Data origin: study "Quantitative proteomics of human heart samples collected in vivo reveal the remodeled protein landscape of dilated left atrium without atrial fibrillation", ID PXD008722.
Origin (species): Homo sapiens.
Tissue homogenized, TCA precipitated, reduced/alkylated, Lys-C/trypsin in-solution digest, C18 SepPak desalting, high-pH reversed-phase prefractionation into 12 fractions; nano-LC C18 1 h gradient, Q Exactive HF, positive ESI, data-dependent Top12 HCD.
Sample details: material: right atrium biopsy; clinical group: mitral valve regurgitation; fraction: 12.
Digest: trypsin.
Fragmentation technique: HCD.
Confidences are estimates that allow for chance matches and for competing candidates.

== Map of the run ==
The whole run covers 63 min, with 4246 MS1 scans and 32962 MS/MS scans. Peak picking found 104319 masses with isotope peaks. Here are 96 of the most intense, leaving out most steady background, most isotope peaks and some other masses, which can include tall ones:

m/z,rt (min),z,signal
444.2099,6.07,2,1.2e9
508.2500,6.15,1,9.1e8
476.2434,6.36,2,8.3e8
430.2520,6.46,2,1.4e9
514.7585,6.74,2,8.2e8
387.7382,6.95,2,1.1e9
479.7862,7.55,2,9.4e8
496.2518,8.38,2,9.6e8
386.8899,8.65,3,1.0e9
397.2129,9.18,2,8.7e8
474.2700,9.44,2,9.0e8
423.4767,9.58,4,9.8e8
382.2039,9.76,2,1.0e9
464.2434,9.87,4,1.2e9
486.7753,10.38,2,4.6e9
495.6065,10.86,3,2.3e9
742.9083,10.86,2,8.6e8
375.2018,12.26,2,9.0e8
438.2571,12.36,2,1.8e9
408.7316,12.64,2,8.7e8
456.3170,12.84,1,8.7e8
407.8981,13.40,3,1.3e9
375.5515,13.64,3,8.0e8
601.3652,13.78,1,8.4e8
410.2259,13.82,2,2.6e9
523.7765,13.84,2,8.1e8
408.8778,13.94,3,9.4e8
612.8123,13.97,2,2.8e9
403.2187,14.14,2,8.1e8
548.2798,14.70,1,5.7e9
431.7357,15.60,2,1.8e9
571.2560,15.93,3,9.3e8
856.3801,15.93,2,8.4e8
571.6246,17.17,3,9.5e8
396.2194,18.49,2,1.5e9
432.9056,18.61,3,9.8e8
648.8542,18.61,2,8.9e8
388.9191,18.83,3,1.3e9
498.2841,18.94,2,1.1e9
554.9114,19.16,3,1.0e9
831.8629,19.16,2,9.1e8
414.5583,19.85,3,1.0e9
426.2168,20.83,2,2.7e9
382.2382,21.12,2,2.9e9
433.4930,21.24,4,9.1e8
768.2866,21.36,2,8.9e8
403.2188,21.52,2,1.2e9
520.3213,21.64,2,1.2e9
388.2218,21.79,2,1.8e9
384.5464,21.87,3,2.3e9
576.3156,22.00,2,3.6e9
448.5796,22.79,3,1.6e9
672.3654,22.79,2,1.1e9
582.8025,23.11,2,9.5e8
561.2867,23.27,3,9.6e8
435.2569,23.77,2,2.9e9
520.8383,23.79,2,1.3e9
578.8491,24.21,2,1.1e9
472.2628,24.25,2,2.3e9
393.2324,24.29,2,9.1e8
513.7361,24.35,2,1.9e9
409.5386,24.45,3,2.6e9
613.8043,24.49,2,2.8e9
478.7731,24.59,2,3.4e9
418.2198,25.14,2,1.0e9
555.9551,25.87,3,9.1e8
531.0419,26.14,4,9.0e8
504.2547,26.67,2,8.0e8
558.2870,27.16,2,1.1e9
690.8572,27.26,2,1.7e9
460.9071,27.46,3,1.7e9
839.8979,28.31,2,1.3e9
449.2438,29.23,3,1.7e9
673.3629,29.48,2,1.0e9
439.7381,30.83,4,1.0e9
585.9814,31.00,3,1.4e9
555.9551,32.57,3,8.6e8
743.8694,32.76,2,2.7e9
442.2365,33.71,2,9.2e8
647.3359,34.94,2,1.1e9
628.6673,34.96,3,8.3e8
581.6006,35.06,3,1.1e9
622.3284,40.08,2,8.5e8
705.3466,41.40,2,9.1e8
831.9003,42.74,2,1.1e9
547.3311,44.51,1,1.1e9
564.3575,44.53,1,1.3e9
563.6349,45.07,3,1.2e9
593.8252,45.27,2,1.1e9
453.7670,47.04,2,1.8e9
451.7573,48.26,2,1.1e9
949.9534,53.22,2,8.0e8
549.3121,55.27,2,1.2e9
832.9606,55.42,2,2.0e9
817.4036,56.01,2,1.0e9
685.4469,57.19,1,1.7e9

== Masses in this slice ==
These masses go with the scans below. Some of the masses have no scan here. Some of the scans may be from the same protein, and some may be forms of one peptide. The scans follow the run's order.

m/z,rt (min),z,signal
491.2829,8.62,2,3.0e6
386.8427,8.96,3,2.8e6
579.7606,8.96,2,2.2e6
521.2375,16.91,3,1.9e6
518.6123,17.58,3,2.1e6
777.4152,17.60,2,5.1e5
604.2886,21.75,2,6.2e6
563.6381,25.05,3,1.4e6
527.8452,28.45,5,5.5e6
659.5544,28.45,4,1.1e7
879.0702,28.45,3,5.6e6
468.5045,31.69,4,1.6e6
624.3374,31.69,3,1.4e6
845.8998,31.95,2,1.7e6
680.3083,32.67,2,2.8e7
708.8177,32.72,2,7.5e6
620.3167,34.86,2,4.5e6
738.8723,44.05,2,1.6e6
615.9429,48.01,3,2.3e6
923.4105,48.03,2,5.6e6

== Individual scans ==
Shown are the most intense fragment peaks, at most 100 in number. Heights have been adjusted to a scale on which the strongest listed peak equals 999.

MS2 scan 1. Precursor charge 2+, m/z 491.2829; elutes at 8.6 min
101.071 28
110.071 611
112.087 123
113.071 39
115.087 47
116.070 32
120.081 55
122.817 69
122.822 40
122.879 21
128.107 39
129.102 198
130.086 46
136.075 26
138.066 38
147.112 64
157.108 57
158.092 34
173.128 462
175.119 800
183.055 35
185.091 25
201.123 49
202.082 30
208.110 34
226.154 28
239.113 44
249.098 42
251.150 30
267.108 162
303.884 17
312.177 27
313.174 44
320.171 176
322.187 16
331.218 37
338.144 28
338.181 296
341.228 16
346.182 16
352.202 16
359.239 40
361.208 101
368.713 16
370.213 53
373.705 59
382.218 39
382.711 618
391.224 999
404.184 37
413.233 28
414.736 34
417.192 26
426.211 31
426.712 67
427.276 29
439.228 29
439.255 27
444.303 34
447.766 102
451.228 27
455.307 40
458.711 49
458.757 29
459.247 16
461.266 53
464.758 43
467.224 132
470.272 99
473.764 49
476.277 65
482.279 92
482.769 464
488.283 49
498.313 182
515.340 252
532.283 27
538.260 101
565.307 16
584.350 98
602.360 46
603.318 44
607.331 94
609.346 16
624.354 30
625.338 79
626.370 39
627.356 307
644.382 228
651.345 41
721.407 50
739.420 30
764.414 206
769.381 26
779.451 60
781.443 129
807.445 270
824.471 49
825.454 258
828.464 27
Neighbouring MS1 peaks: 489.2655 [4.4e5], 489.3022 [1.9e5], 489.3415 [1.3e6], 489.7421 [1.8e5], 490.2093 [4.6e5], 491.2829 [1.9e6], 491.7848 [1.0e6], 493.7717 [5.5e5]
Best candidate: SIHEALRR 0.99
Fragment annotation: Imm-H 110.071; Imm-R-NH3 112.087; y1-H2O 157.108; y1-NH3 158.092; a2 173.128; y1 175.119; b2 201.123; HE-CO internal 239.113; HE-H2O internal 249.098; IH internal 251.150; HE internal 267.108; b3-H2O 320.171; y2 331.218; HEA internal 338.144; b3 338.181; ALR internal 341.228; y6-H2O²⁺ 382.218; y6-NH3²⁺ 382.711; y6²⁺ 391.224; y3-NH3 427.276; a4 439.228; y7-NH3²⁺ 439.255; y3 444.303; y7²⁺ 447.766; IHEA internal 451.228; b4 467.224; EALR internal 470.272; parent-H2O²⁺ 482.279; parent-NH3²⁺ 482.769; y4-NH3 498.313; y4 515.340; b5 538.260; y5-H2O 626.370; y5-NH3 627.356; y5 644.382; b6 651.345; y6-NH3 764.414; a7 779.451; y6 781.443; b7 807.445

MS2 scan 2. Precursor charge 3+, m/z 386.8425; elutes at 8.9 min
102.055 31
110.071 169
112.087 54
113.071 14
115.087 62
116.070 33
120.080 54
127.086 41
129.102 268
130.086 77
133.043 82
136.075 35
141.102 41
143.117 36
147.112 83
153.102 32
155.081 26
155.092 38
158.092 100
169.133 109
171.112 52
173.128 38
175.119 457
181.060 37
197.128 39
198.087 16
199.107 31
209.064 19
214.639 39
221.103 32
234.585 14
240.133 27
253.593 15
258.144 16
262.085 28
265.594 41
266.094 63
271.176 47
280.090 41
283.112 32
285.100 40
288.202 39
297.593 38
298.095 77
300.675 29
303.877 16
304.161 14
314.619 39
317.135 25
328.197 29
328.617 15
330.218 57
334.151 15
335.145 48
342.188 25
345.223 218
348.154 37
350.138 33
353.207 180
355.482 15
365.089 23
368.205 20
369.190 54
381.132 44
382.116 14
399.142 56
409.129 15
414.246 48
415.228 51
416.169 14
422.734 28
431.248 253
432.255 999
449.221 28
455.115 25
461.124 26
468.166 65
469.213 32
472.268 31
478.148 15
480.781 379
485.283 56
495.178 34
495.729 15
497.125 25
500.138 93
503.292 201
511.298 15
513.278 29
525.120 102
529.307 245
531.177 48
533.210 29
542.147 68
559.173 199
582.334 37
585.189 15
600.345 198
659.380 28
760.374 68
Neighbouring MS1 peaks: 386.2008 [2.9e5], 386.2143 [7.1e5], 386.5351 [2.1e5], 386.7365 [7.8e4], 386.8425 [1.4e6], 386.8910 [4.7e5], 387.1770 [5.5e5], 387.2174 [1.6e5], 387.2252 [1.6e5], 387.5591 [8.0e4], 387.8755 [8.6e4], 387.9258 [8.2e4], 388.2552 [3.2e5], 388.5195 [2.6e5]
Best candidate: NM[+15.9949]HC[+57.0215]PASGIR 0.99
Fragment annotation: Imm-H 110.071; Imm-R-NH3 112.087; Imm-C(cam) 133.043; GI-CO internal 143.117; y1-NH3 158.092; GI internal 171.112; y1 175.119; b2-CH4SO 198.087; SGI-H2O internal 240.133; SGI internal 258.144; b2 262.085; y2-NH3 271.176; b4²⁺ 280.090; M[+15.9949]H internal 285.100; y2 288.202; HC[+57.0215] internal 298.095; y6²⁺ 300.675; y3-NH3 328.197; b5²⁺ 328.617; b3-CH4SO 335.145; y3 345.223; b3-H2O 381.132; b3-NH3 382.116; b3 399.142; y4-H2O 414.246; y4-NH3 415.228; y4 432.255; y8²⁺ 449.221; y5-H2O 485.283; b4-CH4SO 495.178; y5 503.292; a4 531.177; b4-NH3 542.147; b4 559.173; y6-H2O 582.334; y6 600.345; y7 760.374

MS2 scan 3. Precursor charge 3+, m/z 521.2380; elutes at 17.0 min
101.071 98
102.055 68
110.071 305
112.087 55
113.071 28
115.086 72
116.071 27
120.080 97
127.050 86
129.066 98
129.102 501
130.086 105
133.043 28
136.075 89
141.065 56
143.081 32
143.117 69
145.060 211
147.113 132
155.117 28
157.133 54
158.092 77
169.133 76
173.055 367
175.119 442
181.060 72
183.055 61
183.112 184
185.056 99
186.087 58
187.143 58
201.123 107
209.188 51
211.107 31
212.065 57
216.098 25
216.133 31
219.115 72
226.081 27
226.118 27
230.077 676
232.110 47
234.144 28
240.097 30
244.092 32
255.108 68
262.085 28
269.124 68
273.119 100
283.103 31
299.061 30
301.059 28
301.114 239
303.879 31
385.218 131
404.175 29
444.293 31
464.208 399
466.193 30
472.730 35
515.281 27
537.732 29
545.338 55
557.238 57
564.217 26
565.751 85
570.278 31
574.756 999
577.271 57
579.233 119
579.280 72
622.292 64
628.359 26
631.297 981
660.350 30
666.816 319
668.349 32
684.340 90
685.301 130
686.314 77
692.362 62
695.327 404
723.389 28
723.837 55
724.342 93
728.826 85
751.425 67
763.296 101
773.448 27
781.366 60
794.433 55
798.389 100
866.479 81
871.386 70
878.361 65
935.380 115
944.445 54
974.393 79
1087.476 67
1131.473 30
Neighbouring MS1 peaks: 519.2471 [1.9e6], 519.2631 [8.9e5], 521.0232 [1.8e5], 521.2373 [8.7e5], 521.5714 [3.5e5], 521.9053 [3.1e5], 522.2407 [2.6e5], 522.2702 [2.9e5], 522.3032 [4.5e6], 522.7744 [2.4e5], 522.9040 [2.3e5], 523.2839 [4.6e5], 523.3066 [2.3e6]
Best candidate: DGGALGRGPW[+15.9949]DSSDR 0.75
Fragment annotation: GA-CO internal 101.071; Imm-R-NH3 112.087; GA internal 129.066; a2 145.060; y1-NH3 158.092; b2 173.055; y1 175.119; GGA internal 186.087; b3-H2O 212.065; b3 230.077; y2-NH3 273.119; b4-H2O 283.103; b4 301.114; y4 464.208; y9-NH3²⁺ 537.732; y10-H2O²⁺ 565.751; y10²⁺ 574.756; y5 579.233; y11-H2O²⁺ 622.292; y11²⁺ 631.297; y12²⁺ 666.816; b8 684.340; y13²⁺ 695.327; y14²⁺ 723.837; y14²⁺ 13C 724.342; y6-H2O 763.296; y7 878.361; y8 935.380; y10-NH3 1131.473

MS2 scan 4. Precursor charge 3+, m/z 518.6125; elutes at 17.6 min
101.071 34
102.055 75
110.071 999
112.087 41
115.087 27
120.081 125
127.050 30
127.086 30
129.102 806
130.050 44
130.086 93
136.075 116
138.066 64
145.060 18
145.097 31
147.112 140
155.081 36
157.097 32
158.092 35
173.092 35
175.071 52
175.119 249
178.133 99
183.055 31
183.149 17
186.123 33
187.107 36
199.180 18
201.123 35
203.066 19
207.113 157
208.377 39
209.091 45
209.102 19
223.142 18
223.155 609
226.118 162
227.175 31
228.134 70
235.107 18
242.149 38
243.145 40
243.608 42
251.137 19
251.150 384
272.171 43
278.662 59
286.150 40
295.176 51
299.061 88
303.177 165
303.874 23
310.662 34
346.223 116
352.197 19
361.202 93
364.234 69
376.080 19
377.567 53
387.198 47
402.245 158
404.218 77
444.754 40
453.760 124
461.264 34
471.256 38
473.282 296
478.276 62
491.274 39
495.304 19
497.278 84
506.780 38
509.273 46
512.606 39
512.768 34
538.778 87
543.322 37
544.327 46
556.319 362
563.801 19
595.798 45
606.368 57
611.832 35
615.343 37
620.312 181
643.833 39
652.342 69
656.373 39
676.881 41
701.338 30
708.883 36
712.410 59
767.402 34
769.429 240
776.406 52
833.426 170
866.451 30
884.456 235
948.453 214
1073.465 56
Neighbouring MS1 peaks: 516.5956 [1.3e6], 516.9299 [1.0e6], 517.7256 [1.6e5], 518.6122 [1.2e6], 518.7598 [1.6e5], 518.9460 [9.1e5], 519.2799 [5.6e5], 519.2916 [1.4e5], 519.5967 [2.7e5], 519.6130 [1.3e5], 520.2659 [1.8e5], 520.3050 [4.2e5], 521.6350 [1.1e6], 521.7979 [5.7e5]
Best candidate: HILNKN[+0.9840]GGVM[+15.9949]AVGAR 0.99
Fragment annotation: Imm-H 110.071; Imm-R-NH3 112.087; GV-CO internal 129.102; GV internal 157.097; y1-NH3 158.092; y1 175.119; IL-CO internal 199.180; a2 223.155; IL internal 227.175; LN internal 228.134; NK internal 243.145; b2 251.150; y6-CH4SO²⁺ 278.662; y3-NH3 286.150; b5-NH3²⁺ 295.176; y3 303.177; y6²⁺ 310.662; b3-H2O 346.223; b6-H2O²⁺ 352.197; b6²⁺ 361.202; b3 364.234; y4 402.245; LNKN[+0.9840] internal 471.256; y5 473.282; b4 478.276; parent-CH4SO³⁺ 497.278; y11-CH4SO²⁺ 506.780; parent-H2O³⁺ 512.606; y11²⁺ 538.778; y6-CH4SO 556.319; y12-CH4SO²⁺ 563.801; y12²⁺ 595.798; b5 606.368; y6 620.312; y13-NH3²⁺ 643.833; y13²⁺ 652.342; y14-CH4SO²⁺ 676.881; y14²⁺ 708.883; y8-CH4SO 712.410; y9-CH4SO 769.429; y8 776.406; y9 833.426; y10-CH4SO 884.456; y10 948.453

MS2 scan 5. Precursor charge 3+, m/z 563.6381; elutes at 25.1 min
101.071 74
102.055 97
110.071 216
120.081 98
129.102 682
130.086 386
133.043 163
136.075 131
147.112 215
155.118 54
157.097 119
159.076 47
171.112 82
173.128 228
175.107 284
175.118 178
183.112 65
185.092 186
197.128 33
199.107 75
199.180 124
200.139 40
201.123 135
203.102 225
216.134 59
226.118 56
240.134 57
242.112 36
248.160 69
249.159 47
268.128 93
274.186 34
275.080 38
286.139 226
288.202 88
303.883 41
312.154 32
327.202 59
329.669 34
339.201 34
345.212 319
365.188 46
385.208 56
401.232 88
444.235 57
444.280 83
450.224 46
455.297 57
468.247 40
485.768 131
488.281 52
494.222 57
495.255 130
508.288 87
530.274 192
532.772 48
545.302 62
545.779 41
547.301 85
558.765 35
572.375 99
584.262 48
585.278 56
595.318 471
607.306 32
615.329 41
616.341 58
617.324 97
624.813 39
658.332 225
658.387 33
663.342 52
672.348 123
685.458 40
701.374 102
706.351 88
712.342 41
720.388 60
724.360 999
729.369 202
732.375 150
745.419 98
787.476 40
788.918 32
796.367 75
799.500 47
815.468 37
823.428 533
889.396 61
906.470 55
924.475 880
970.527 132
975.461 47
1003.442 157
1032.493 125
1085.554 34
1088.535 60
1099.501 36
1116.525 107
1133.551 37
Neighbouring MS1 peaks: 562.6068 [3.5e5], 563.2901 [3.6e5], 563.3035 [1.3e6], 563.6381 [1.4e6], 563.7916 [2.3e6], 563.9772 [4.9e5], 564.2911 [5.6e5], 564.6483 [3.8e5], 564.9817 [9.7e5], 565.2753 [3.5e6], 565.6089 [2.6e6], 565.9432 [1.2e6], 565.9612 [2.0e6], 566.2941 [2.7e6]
Best candidate: RLMEQAC[+57.0215]NIKVPTK via the M+1 peak 0.99
Fragment annotation: Imm-Q 101.071; Imm-E 102.055; y1-H2O 129.102; y1-NH3 130.086; Imm-C(cam) 133.043; y1 147.112; y2 248.160; y3-H2O 327.202; b5²⁺ 329.669; y3 345.212; b6²⁺ 365.188; b3 401.232; y4 444.280; NIKV internal 455.297; b4 530.274; b9²⁺ 558.765; y5 572.375; b5 658.332; b11-H2O²⁺ 663.342; b11²⁺ 672.348; y6 685.458; a6 701.374; b6-NH3 712.342; b6 729.369; y7 799.500; b7 889.396; b8 1003.442; a9 1088.535; b9-NH3 1099.501; b9 1116.525

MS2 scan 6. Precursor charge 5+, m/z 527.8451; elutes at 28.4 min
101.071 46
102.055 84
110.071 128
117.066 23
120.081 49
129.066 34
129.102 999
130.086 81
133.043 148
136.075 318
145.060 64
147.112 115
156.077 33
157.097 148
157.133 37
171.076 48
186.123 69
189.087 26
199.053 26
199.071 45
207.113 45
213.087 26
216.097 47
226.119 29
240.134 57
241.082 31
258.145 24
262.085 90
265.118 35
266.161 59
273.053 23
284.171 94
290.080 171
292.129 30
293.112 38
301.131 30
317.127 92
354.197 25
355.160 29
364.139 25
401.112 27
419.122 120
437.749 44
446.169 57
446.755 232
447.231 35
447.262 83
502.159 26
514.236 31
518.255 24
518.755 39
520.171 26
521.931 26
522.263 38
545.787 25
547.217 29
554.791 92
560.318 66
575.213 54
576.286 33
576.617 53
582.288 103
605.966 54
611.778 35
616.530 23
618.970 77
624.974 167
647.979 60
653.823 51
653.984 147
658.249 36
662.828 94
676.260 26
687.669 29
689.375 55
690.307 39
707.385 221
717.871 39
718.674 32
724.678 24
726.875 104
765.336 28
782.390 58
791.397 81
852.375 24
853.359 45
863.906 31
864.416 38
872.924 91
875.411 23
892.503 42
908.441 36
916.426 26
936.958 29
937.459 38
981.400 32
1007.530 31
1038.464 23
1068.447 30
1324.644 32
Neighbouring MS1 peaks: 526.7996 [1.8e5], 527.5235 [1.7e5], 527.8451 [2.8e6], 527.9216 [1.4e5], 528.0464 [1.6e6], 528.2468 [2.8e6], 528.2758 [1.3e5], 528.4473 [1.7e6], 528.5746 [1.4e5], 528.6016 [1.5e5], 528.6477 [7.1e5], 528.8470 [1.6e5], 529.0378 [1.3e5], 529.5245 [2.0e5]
Best candidate: GVC[+57.0215]EETSGAYEKTDTDGKFLYHK 0.99
Fragment annotation: GA-CO internal 101.071; Imm-E 102.055; Imm-H 110.071; SG-CO internal 117.066; Imm-F 120.081; GA internal 129.066; a2 129.102; y1-NH3 130.086; Imm-C(cam) 133.043; Imm-Y 136.075; SG internal 145.060; y1 147.112; b2 157.097; TS-H2O internal 171.076; GK internal 186.123; TS internal 189.087; SGA internal 216.097; EK-H2O internal 240.134; EK internal 258.145; C[+57.0215]E-CO internal 262.085; YE-CO internal 265.118; y2-H2O 266.161; y2 284.171; C[+57.0215]E internal 290.080; GAY internal 292.129; YE internal 293.112; YH internal 301.131; b3 317.127; y5²⁺ 354.197; C[+57.0215]EE-H2O internal 401.112; C[+57.0215]EE internal 419.122; b4 446.169; y7²⁺ 446.755; y3 447.231; C[+57.0215]EET internal 520.171; y9-H2O²⁺ 545.787; a5 547.217; y9²⁺ 554.791; y4 560.318; b5 575.213; y14³⁺ 582.288; y15³⁺ 605.966; y16³⁺ 624.974; y11-H2O²⁺ 653.823; y17³⁺ 653.984; b6-H2O 658.249; y11²⁺ 662.828; b6 676.260; y18³⁺ 687.669; y5 707.385; y12-H2O²⁺ 717.871; y12²⁺ 726.875; y13-H2O²⁺ 782.390; y13²⁺ 791.397; y14-NH3²⁺ 864.416; y14²⁺ 872.924; y7 892.503; y15²⁺ 908.441; y16²⁺ 936.958; y16²⁺ 13C 937.459; y8 1007.530; y11 1324.644

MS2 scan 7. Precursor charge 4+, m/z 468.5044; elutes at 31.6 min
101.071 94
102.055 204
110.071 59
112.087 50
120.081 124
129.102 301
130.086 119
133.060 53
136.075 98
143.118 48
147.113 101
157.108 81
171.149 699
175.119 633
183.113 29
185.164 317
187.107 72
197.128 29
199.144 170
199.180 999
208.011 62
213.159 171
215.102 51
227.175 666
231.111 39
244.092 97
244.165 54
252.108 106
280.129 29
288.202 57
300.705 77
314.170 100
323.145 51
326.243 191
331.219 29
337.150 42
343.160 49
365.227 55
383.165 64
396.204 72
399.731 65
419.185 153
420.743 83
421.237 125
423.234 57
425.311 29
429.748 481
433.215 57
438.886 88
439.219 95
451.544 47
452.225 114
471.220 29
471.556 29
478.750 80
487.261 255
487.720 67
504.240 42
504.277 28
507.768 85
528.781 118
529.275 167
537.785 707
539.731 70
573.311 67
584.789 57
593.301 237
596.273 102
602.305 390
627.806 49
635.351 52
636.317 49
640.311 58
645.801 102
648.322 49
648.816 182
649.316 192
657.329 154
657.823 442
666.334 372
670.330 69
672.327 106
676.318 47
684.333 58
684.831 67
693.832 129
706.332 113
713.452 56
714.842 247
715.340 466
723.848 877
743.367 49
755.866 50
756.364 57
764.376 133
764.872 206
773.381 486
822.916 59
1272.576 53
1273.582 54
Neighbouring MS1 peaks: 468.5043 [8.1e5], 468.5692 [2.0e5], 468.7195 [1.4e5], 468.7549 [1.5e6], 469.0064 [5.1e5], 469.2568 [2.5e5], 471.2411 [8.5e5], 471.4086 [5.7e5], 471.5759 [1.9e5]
Best candidate: LLVVDQETDEELRRR 0.99
Fragment annotation: Imm-Q 101.071; Imm-E 102.055; Imm-R-NH3 112.087; y1-H2O 157.108; VV-CO internal 171.149; y1 175.119; LV-CO internal 185.164; VD-CO internal 187.107; VV internal 199.144; a2 199.180; LV internal 213.159; VD internal 215.102; b2 227.175; DQ internal 244.092; y3²⁺ 244.165; y4²⁺ 300.705; VVD internal 314.170; b3 326.243; y2 331.219; VDQ internal 343.160; y5²⁺ 365.227; y6-H2O²⁺ 420.743; y6-NH3²⁺ 421.237; b4 425.311; y6²⁺ 429.748; y7-NH3²⁺ 478.750; y7²⁺ 487.261; y8-H2O²⁺ 528.781; y8-NH3²⁺ 529.275; y8²⁺ 537.785; y9-H2O²⁺ 593.301; y9²⁺ 602.305; y10-H2O²⁺ 657.329; y10-NH3²⁺ 657.823; y10²⁺ 666.334; y11-H2O²⁺ 714.842; y11-NH3²⁺ 715.340; y11²⁺ 723.848; y12-H2O²⁺ 764.376; y12-NH3²⁺ 764.872; y12²⁺ 773.381; y13²⁺ 822.916

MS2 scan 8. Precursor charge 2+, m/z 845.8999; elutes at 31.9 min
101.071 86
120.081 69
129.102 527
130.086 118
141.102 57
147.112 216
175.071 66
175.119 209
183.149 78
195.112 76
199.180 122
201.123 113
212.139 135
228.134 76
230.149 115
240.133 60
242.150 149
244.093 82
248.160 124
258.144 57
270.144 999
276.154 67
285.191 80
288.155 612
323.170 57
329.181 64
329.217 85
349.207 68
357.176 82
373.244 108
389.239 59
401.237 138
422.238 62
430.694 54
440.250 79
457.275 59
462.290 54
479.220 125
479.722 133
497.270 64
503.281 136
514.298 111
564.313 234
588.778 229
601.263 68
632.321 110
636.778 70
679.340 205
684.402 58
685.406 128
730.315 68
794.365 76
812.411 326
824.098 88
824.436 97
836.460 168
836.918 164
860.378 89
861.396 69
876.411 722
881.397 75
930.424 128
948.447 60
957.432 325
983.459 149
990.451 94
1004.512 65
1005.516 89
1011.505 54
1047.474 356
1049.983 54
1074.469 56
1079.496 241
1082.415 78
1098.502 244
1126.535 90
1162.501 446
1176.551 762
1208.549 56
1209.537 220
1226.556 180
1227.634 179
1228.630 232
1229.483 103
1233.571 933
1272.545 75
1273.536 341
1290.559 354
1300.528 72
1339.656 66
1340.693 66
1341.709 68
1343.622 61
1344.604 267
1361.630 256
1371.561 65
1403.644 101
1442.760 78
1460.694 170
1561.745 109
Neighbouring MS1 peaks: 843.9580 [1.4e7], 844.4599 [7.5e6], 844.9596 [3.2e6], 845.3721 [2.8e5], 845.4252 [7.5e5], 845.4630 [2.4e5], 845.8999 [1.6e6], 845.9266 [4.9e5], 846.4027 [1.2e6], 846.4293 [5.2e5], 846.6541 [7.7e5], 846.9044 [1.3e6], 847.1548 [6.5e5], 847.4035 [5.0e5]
Best candidate: SSLIQDGNPM[+15.9949]ENLEK 0.99
Fragment annotation: Imm-Q 101.071; y1-H2O 129.102; y1-NH3 130.086; y1 147.112; b2 175.071; y2-H2O 258.144; b3-H2O 270.144; y2 276.154; b3 288.155; IQD internal 357.176; a4 373.244; y3 389.239; b4 401.237; y4 503.281; PM[+15.9949]ENL internal 601.263; y5 632.321; y11-H2O²⁺ 636.778; y7-CH4SO 812.411; y7 876.411; y8 990.451; y9 1047.474; y10-CH4SO 1098.502; y10 1162.501; y11-CH4SO 1226.556; y11-H2O 1272.545; y11-NH3 1273.536; y11 1290.559; y12 1403.644

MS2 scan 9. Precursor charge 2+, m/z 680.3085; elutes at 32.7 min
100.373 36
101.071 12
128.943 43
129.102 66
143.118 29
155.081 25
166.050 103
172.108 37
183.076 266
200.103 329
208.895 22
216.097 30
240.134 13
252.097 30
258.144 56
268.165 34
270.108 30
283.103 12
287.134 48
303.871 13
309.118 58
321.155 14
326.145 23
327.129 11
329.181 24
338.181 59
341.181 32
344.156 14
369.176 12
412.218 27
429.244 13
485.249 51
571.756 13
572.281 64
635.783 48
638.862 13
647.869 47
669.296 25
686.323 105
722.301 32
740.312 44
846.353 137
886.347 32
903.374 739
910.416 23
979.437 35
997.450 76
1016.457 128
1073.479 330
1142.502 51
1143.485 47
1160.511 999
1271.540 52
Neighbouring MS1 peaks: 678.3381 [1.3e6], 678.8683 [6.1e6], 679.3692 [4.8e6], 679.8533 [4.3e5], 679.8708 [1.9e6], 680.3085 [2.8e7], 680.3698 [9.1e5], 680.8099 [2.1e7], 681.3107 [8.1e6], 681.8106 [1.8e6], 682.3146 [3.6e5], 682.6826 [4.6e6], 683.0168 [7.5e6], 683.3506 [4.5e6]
Best candidate: AQSGLGC[+57.0215]NSFRY 0.99
Fragment annotation: Imm-Q 101.071; a2 172.108; b2-NH3 183.076; b2 200.103; QS internal 216.097; SGL-H2O internal 240.134; SGL internal 258.144; b3-NH3 270.108; b3 287.134; y2-NH3 321.155; b4-H2O 326.145; b4-NH3 327.129; y2 338.181; b4 344.156; y3 485.249; y10-H2O²⁺ 571.756; y4 572.281; y11-H2O²⁺ 635.783; y5-NH3 669.296; y5 686.323; y6 846.353; y7-NH3 886.347; y7 903.374; y8 1016.457; y9 1073.479; y10-H2O 1142.502; y10-NH3 1143.485; y10 1160.511; y11-NH3 1271.540

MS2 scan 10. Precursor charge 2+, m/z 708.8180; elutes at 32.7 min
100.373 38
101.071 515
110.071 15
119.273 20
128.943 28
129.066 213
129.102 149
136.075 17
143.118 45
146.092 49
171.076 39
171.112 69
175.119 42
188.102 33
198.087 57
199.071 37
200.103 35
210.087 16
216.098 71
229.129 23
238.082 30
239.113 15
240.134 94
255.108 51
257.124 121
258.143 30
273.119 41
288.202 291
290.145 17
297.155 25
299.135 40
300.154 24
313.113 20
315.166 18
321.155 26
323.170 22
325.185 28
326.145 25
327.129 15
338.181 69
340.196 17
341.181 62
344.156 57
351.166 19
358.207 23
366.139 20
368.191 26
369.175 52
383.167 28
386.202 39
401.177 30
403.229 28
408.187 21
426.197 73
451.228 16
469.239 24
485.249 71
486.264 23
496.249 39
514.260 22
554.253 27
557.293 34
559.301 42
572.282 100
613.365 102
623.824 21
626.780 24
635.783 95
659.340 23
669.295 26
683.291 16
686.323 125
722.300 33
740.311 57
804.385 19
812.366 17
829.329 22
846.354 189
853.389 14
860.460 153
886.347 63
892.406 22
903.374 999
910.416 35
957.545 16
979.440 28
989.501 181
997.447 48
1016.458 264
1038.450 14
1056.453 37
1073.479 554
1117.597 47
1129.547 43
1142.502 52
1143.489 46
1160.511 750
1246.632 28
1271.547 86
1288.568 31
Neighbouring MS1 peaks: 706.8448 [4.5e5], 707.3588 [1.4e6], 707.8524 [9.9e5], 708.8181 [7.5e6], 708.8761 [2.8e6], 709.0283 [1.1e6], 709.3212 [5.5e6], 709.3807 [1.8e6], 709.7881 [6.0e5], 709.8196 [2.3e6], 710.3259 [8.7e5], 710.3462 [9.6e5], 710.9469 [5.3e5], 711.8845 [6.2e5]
Against scan 9, the neutral mass is about 57.02 Da heavier. The peaks in common include scan 9's y3, y4, y5, y6, y7, y8, y9 and y10. Moved by the same mass: scan 9's b2 to 257.124 (b3 here), b3 to 344.156 (b4 here), b4 to 401.177 (b5 here).
Best candidate: GAQSGLGC[+57.0215]NSFRY 0.99
Fragment annotation: a2 101.071; b2 129.066; Imm-Y 136.075; GL-CO internal 143.118; GL internal 171.112; QS-CO internal 188.102; QS-H2O internal 198.087; AQ internal 200.103; QS internal 216.098; a3 229.129; b3-H2O 239.113; SGL-H2O internal 240.134; QSG-H2O internal 255.108; b3 257.124; SGL internal 258.143; QSG internal 273.119; SGLG internal 315.166; y2-NH3 321.155; b4-H2O 326.145; b4-NH3 327.129; y2 338.181; b4 344.156; b5-H2O 383.167; QSGL internal 386.202; b5 401.177; y3 485.249; a6 486.264; b6-H2O 496.249; b6 514.260; b7-NH3 554.253; y4 572.282; y11-H2O²⁺ 635.783; y5-NH3 669.295; y5 686.323; y6-NH3 829.329; y6 846.354; y7-NH3 886.347; y7 903.374; y8 1016.458; y9-NH3 1056.453; y9 1073.479; y10-H2O 1142.502; y10-NH3 1143.489; y10 1160.511; y11-NH3 1271.547; y11 1288.568

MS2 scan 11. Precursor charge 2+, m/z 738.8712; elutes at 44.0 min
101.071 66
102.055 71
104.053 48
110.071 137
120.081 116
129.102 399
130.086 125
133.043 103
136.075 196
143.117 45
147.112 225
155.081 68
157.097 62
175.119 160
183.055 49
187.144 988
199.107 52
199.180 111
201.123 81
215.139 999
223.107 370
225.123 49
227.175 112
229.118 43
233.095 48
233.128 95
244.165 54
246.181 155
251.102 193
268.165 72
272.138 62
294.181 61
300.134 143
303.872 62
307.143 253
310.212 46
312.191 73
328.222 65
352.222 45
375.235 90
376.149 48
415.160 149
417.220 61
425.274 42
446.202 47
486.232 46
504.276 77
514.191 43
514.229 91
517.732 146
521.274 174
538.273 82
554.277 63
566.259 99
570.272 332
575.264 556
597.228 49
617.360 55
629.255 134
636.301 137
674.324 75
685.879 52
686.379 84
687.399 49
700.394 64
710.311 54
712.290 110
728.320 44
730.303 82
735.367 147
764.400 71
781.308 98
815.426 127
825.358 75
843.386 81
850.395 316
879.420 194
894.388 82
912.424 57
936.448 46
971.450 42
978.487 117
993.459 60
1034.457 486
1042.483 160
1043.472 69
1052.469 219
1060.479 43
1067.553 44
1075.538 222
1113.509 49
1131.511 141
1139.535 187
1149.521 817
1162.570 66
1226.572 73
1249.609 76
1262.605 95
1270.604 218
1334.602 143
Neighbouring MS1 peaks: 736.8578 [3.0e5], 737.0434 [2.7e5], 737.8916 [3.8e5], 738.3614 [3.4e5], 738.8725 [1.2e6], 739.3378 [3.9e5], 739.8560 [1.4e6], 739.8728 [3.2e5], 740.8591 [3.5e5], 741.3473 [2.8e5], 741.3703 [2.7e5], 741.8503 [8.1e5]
Best candidate: TIIPW[+15.9949]DVDTIC[+57.0215]K 0.90
Fragment annotation: y1-H2O 129.102; y1-NH3 130.086; Imm-C(cam) 133.043; y1 147.112; a2 187.144; II-CO internal 199.180; b2 215.139; II internal 227.175; PW[+15.9949]-CO internal 272.138; PW[+15.9949] internal 300.134; y2 307.143; b3-H2O 310.212; b3 328.222; PW[+15.9949]D internal 415.160; b4 425.274; PW[+15.9949]DV internal 514.229; y8-H2O²⁺ 517.732; y4 521.274; y9-H2O²⁺ 566.259; y9²⁺ 575.264; PW[+15.9949]DVD internal 629.255; y5 636.301; PW[+15.9949]DVDT internal 730.303; y6 735.367; y7 850.395; y8-H2O 1034.457; y8 1052.469; y9-H2O 1131.511; y9 1149.521; y10 1262.605

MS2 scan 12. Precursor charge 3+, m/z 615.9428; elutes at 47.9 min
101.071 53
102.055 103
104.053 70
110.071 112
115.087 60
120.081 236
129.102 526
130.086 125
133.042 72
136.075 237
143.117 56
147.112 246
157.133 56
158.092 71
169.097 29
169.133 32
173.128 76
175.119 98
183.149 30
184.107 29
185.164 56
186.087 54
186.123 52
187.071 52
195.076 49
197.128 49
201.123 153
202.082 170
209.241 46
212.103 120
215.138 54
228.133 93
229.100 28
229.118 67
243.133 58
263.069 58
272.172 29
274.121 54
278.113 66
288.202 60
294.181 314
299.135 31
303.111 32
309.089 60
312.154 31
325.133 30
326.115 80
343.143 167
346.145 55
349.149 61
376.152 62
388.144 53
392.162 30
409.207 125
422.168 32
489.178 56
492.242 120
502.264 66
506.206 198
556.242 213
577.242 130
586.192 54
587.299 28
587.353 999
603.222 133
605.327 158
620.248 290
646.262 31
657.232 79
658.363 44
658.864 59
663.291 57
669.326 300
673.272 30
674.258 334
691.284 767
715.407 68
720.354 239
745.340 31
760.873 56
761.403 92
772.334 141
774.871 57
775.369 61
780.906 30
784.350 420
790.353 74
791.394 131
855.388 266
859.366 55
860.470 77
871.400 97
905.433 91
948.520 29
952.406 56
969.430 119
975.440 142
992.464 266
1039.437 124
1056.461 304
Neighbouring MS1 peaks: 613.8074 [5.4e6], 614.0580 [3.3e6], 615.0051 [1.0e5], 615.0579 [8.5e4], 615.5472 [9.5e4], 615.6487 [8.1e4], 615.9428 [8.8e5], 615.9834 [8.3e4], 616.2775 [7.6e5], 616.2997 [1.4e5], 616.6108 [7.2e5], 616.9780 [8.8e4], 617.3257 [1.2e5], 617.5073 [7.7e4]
Best candidate: NPMYNAVSNADLM[+15.9949]DFK 0.99
Fragment annotation: Imm-M 104.053; Imm-F 120.081; y1-H2O 129.102; y1-NH3 130.086; Imm-Y 136.075; y1 147.112; NA-CO internal 158.092; a2 184.107; NA internal 186.087; AD internal 187.071; b2-NH3 195.076; DL-CO internal 201.123; SN internal 202.082; b2 212.103; PM internal 229.100; DL internal 229.118; M[+15.9949]D internal 263.069; YN internal 278.113; y2 294.181; b3-H2O 325.133; b3-NH3 326.115; b3 343.143; YNA internal 349.149; DLM[+15.9949] internal 376.152; SNAD internal 388.144; PMY internal 392.162; y3 409.207; b4-NH3 489.178; y4-CH4SO 492.242; b4 506.206; y4 556.242; PMYNA internal 577.242; b5-NH3 603.222; y5-CH4SO 605.327; b5 620.248; a6 663.291; y5 669.326; b6-H2O 673.272; b6-NH3 674.258; b6 691.284; y6-CH4SO 720.354; y6 784.350; b7 790.353; y7-CH4SO 791.394; y7 855.388; b8-H2O 859.366; y8-CH4SO 905.433; y8-NH3 952.406; y8 969.430; y9-CH4SO 992.464; y9-NH3 1039.437; y9 1056.461

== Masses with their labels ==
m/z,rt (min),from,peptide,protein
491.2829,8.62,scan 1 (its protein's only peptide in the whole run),SIHEALRR,JMY (rests on one peptide)
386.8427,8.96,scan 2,NM[+15.9949]HC[+57.0215]PASGIR,SPRYD7
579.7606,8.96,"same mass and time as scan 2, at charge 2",NM[+15.9949]HC[+57.0215]PASGIR,SPRYD7
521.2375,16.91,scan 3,DGGALGRGPW[+15.9949]DSSDR (uncertain),"NPPA, if the peptide is right"
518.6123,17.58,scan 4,HILNKN[+0.9840]GGVM[+15.9949]AVGAR,TACO1
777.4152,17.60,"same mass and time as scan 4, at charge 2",HILNKN[+0.9840]GGVM[+15.9949]AVGAR,TACO1
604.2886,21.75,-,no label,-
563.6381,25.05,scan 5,RLMEQAC[+57.0215]NIKVPTK via the M+1 peak,RABGAP1L
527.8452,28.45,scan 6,GVC[+57.0215]EETSGAYEKTDTDGKFLYHK,AMBP
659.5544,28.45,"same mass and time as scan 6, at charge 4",GVC[+57.0215]EETSGAYEKTDTDGKFLYHK,AMBP
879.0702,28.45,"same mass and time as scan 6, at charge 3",GVC[+57.0215]EETSGAYEKTDTDGKFLYHK,AMBP
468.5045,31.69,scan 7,LLVVDQETDEELRRR,NHERF2
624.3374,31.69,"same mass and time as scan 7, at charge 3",LLVVDQETDEELRRR,NHERF2
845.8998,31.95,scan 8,SSLIQDGNPM[+15.9949]ENLEK,TRIM63
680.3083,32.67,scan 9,AQSGLGC[+57.0215]NSFRY,NPPA
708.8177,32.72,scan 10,GAQSGLGC[+57.0215]NSFRY,NPPA
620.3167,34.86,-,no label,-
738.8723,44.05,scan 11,TIIPW[+15.9949]DVDTIC[+57.0215]K,BCKDHB
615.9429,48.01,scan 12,NPMYNAVSNADLM[+15.9949]DFK,NPPA
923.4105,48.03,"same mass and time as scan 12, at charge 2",NPMYNAVSNADLM[+15.9949]DFK,NPPA

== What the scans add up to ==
- Scans 9, 10 and 12: 3 peptides of Natriuretic peptides A (NPPA, P01160). These scans cover residues 26-41 and 139-151 of its 151 residues. Scan 3 may belong here too.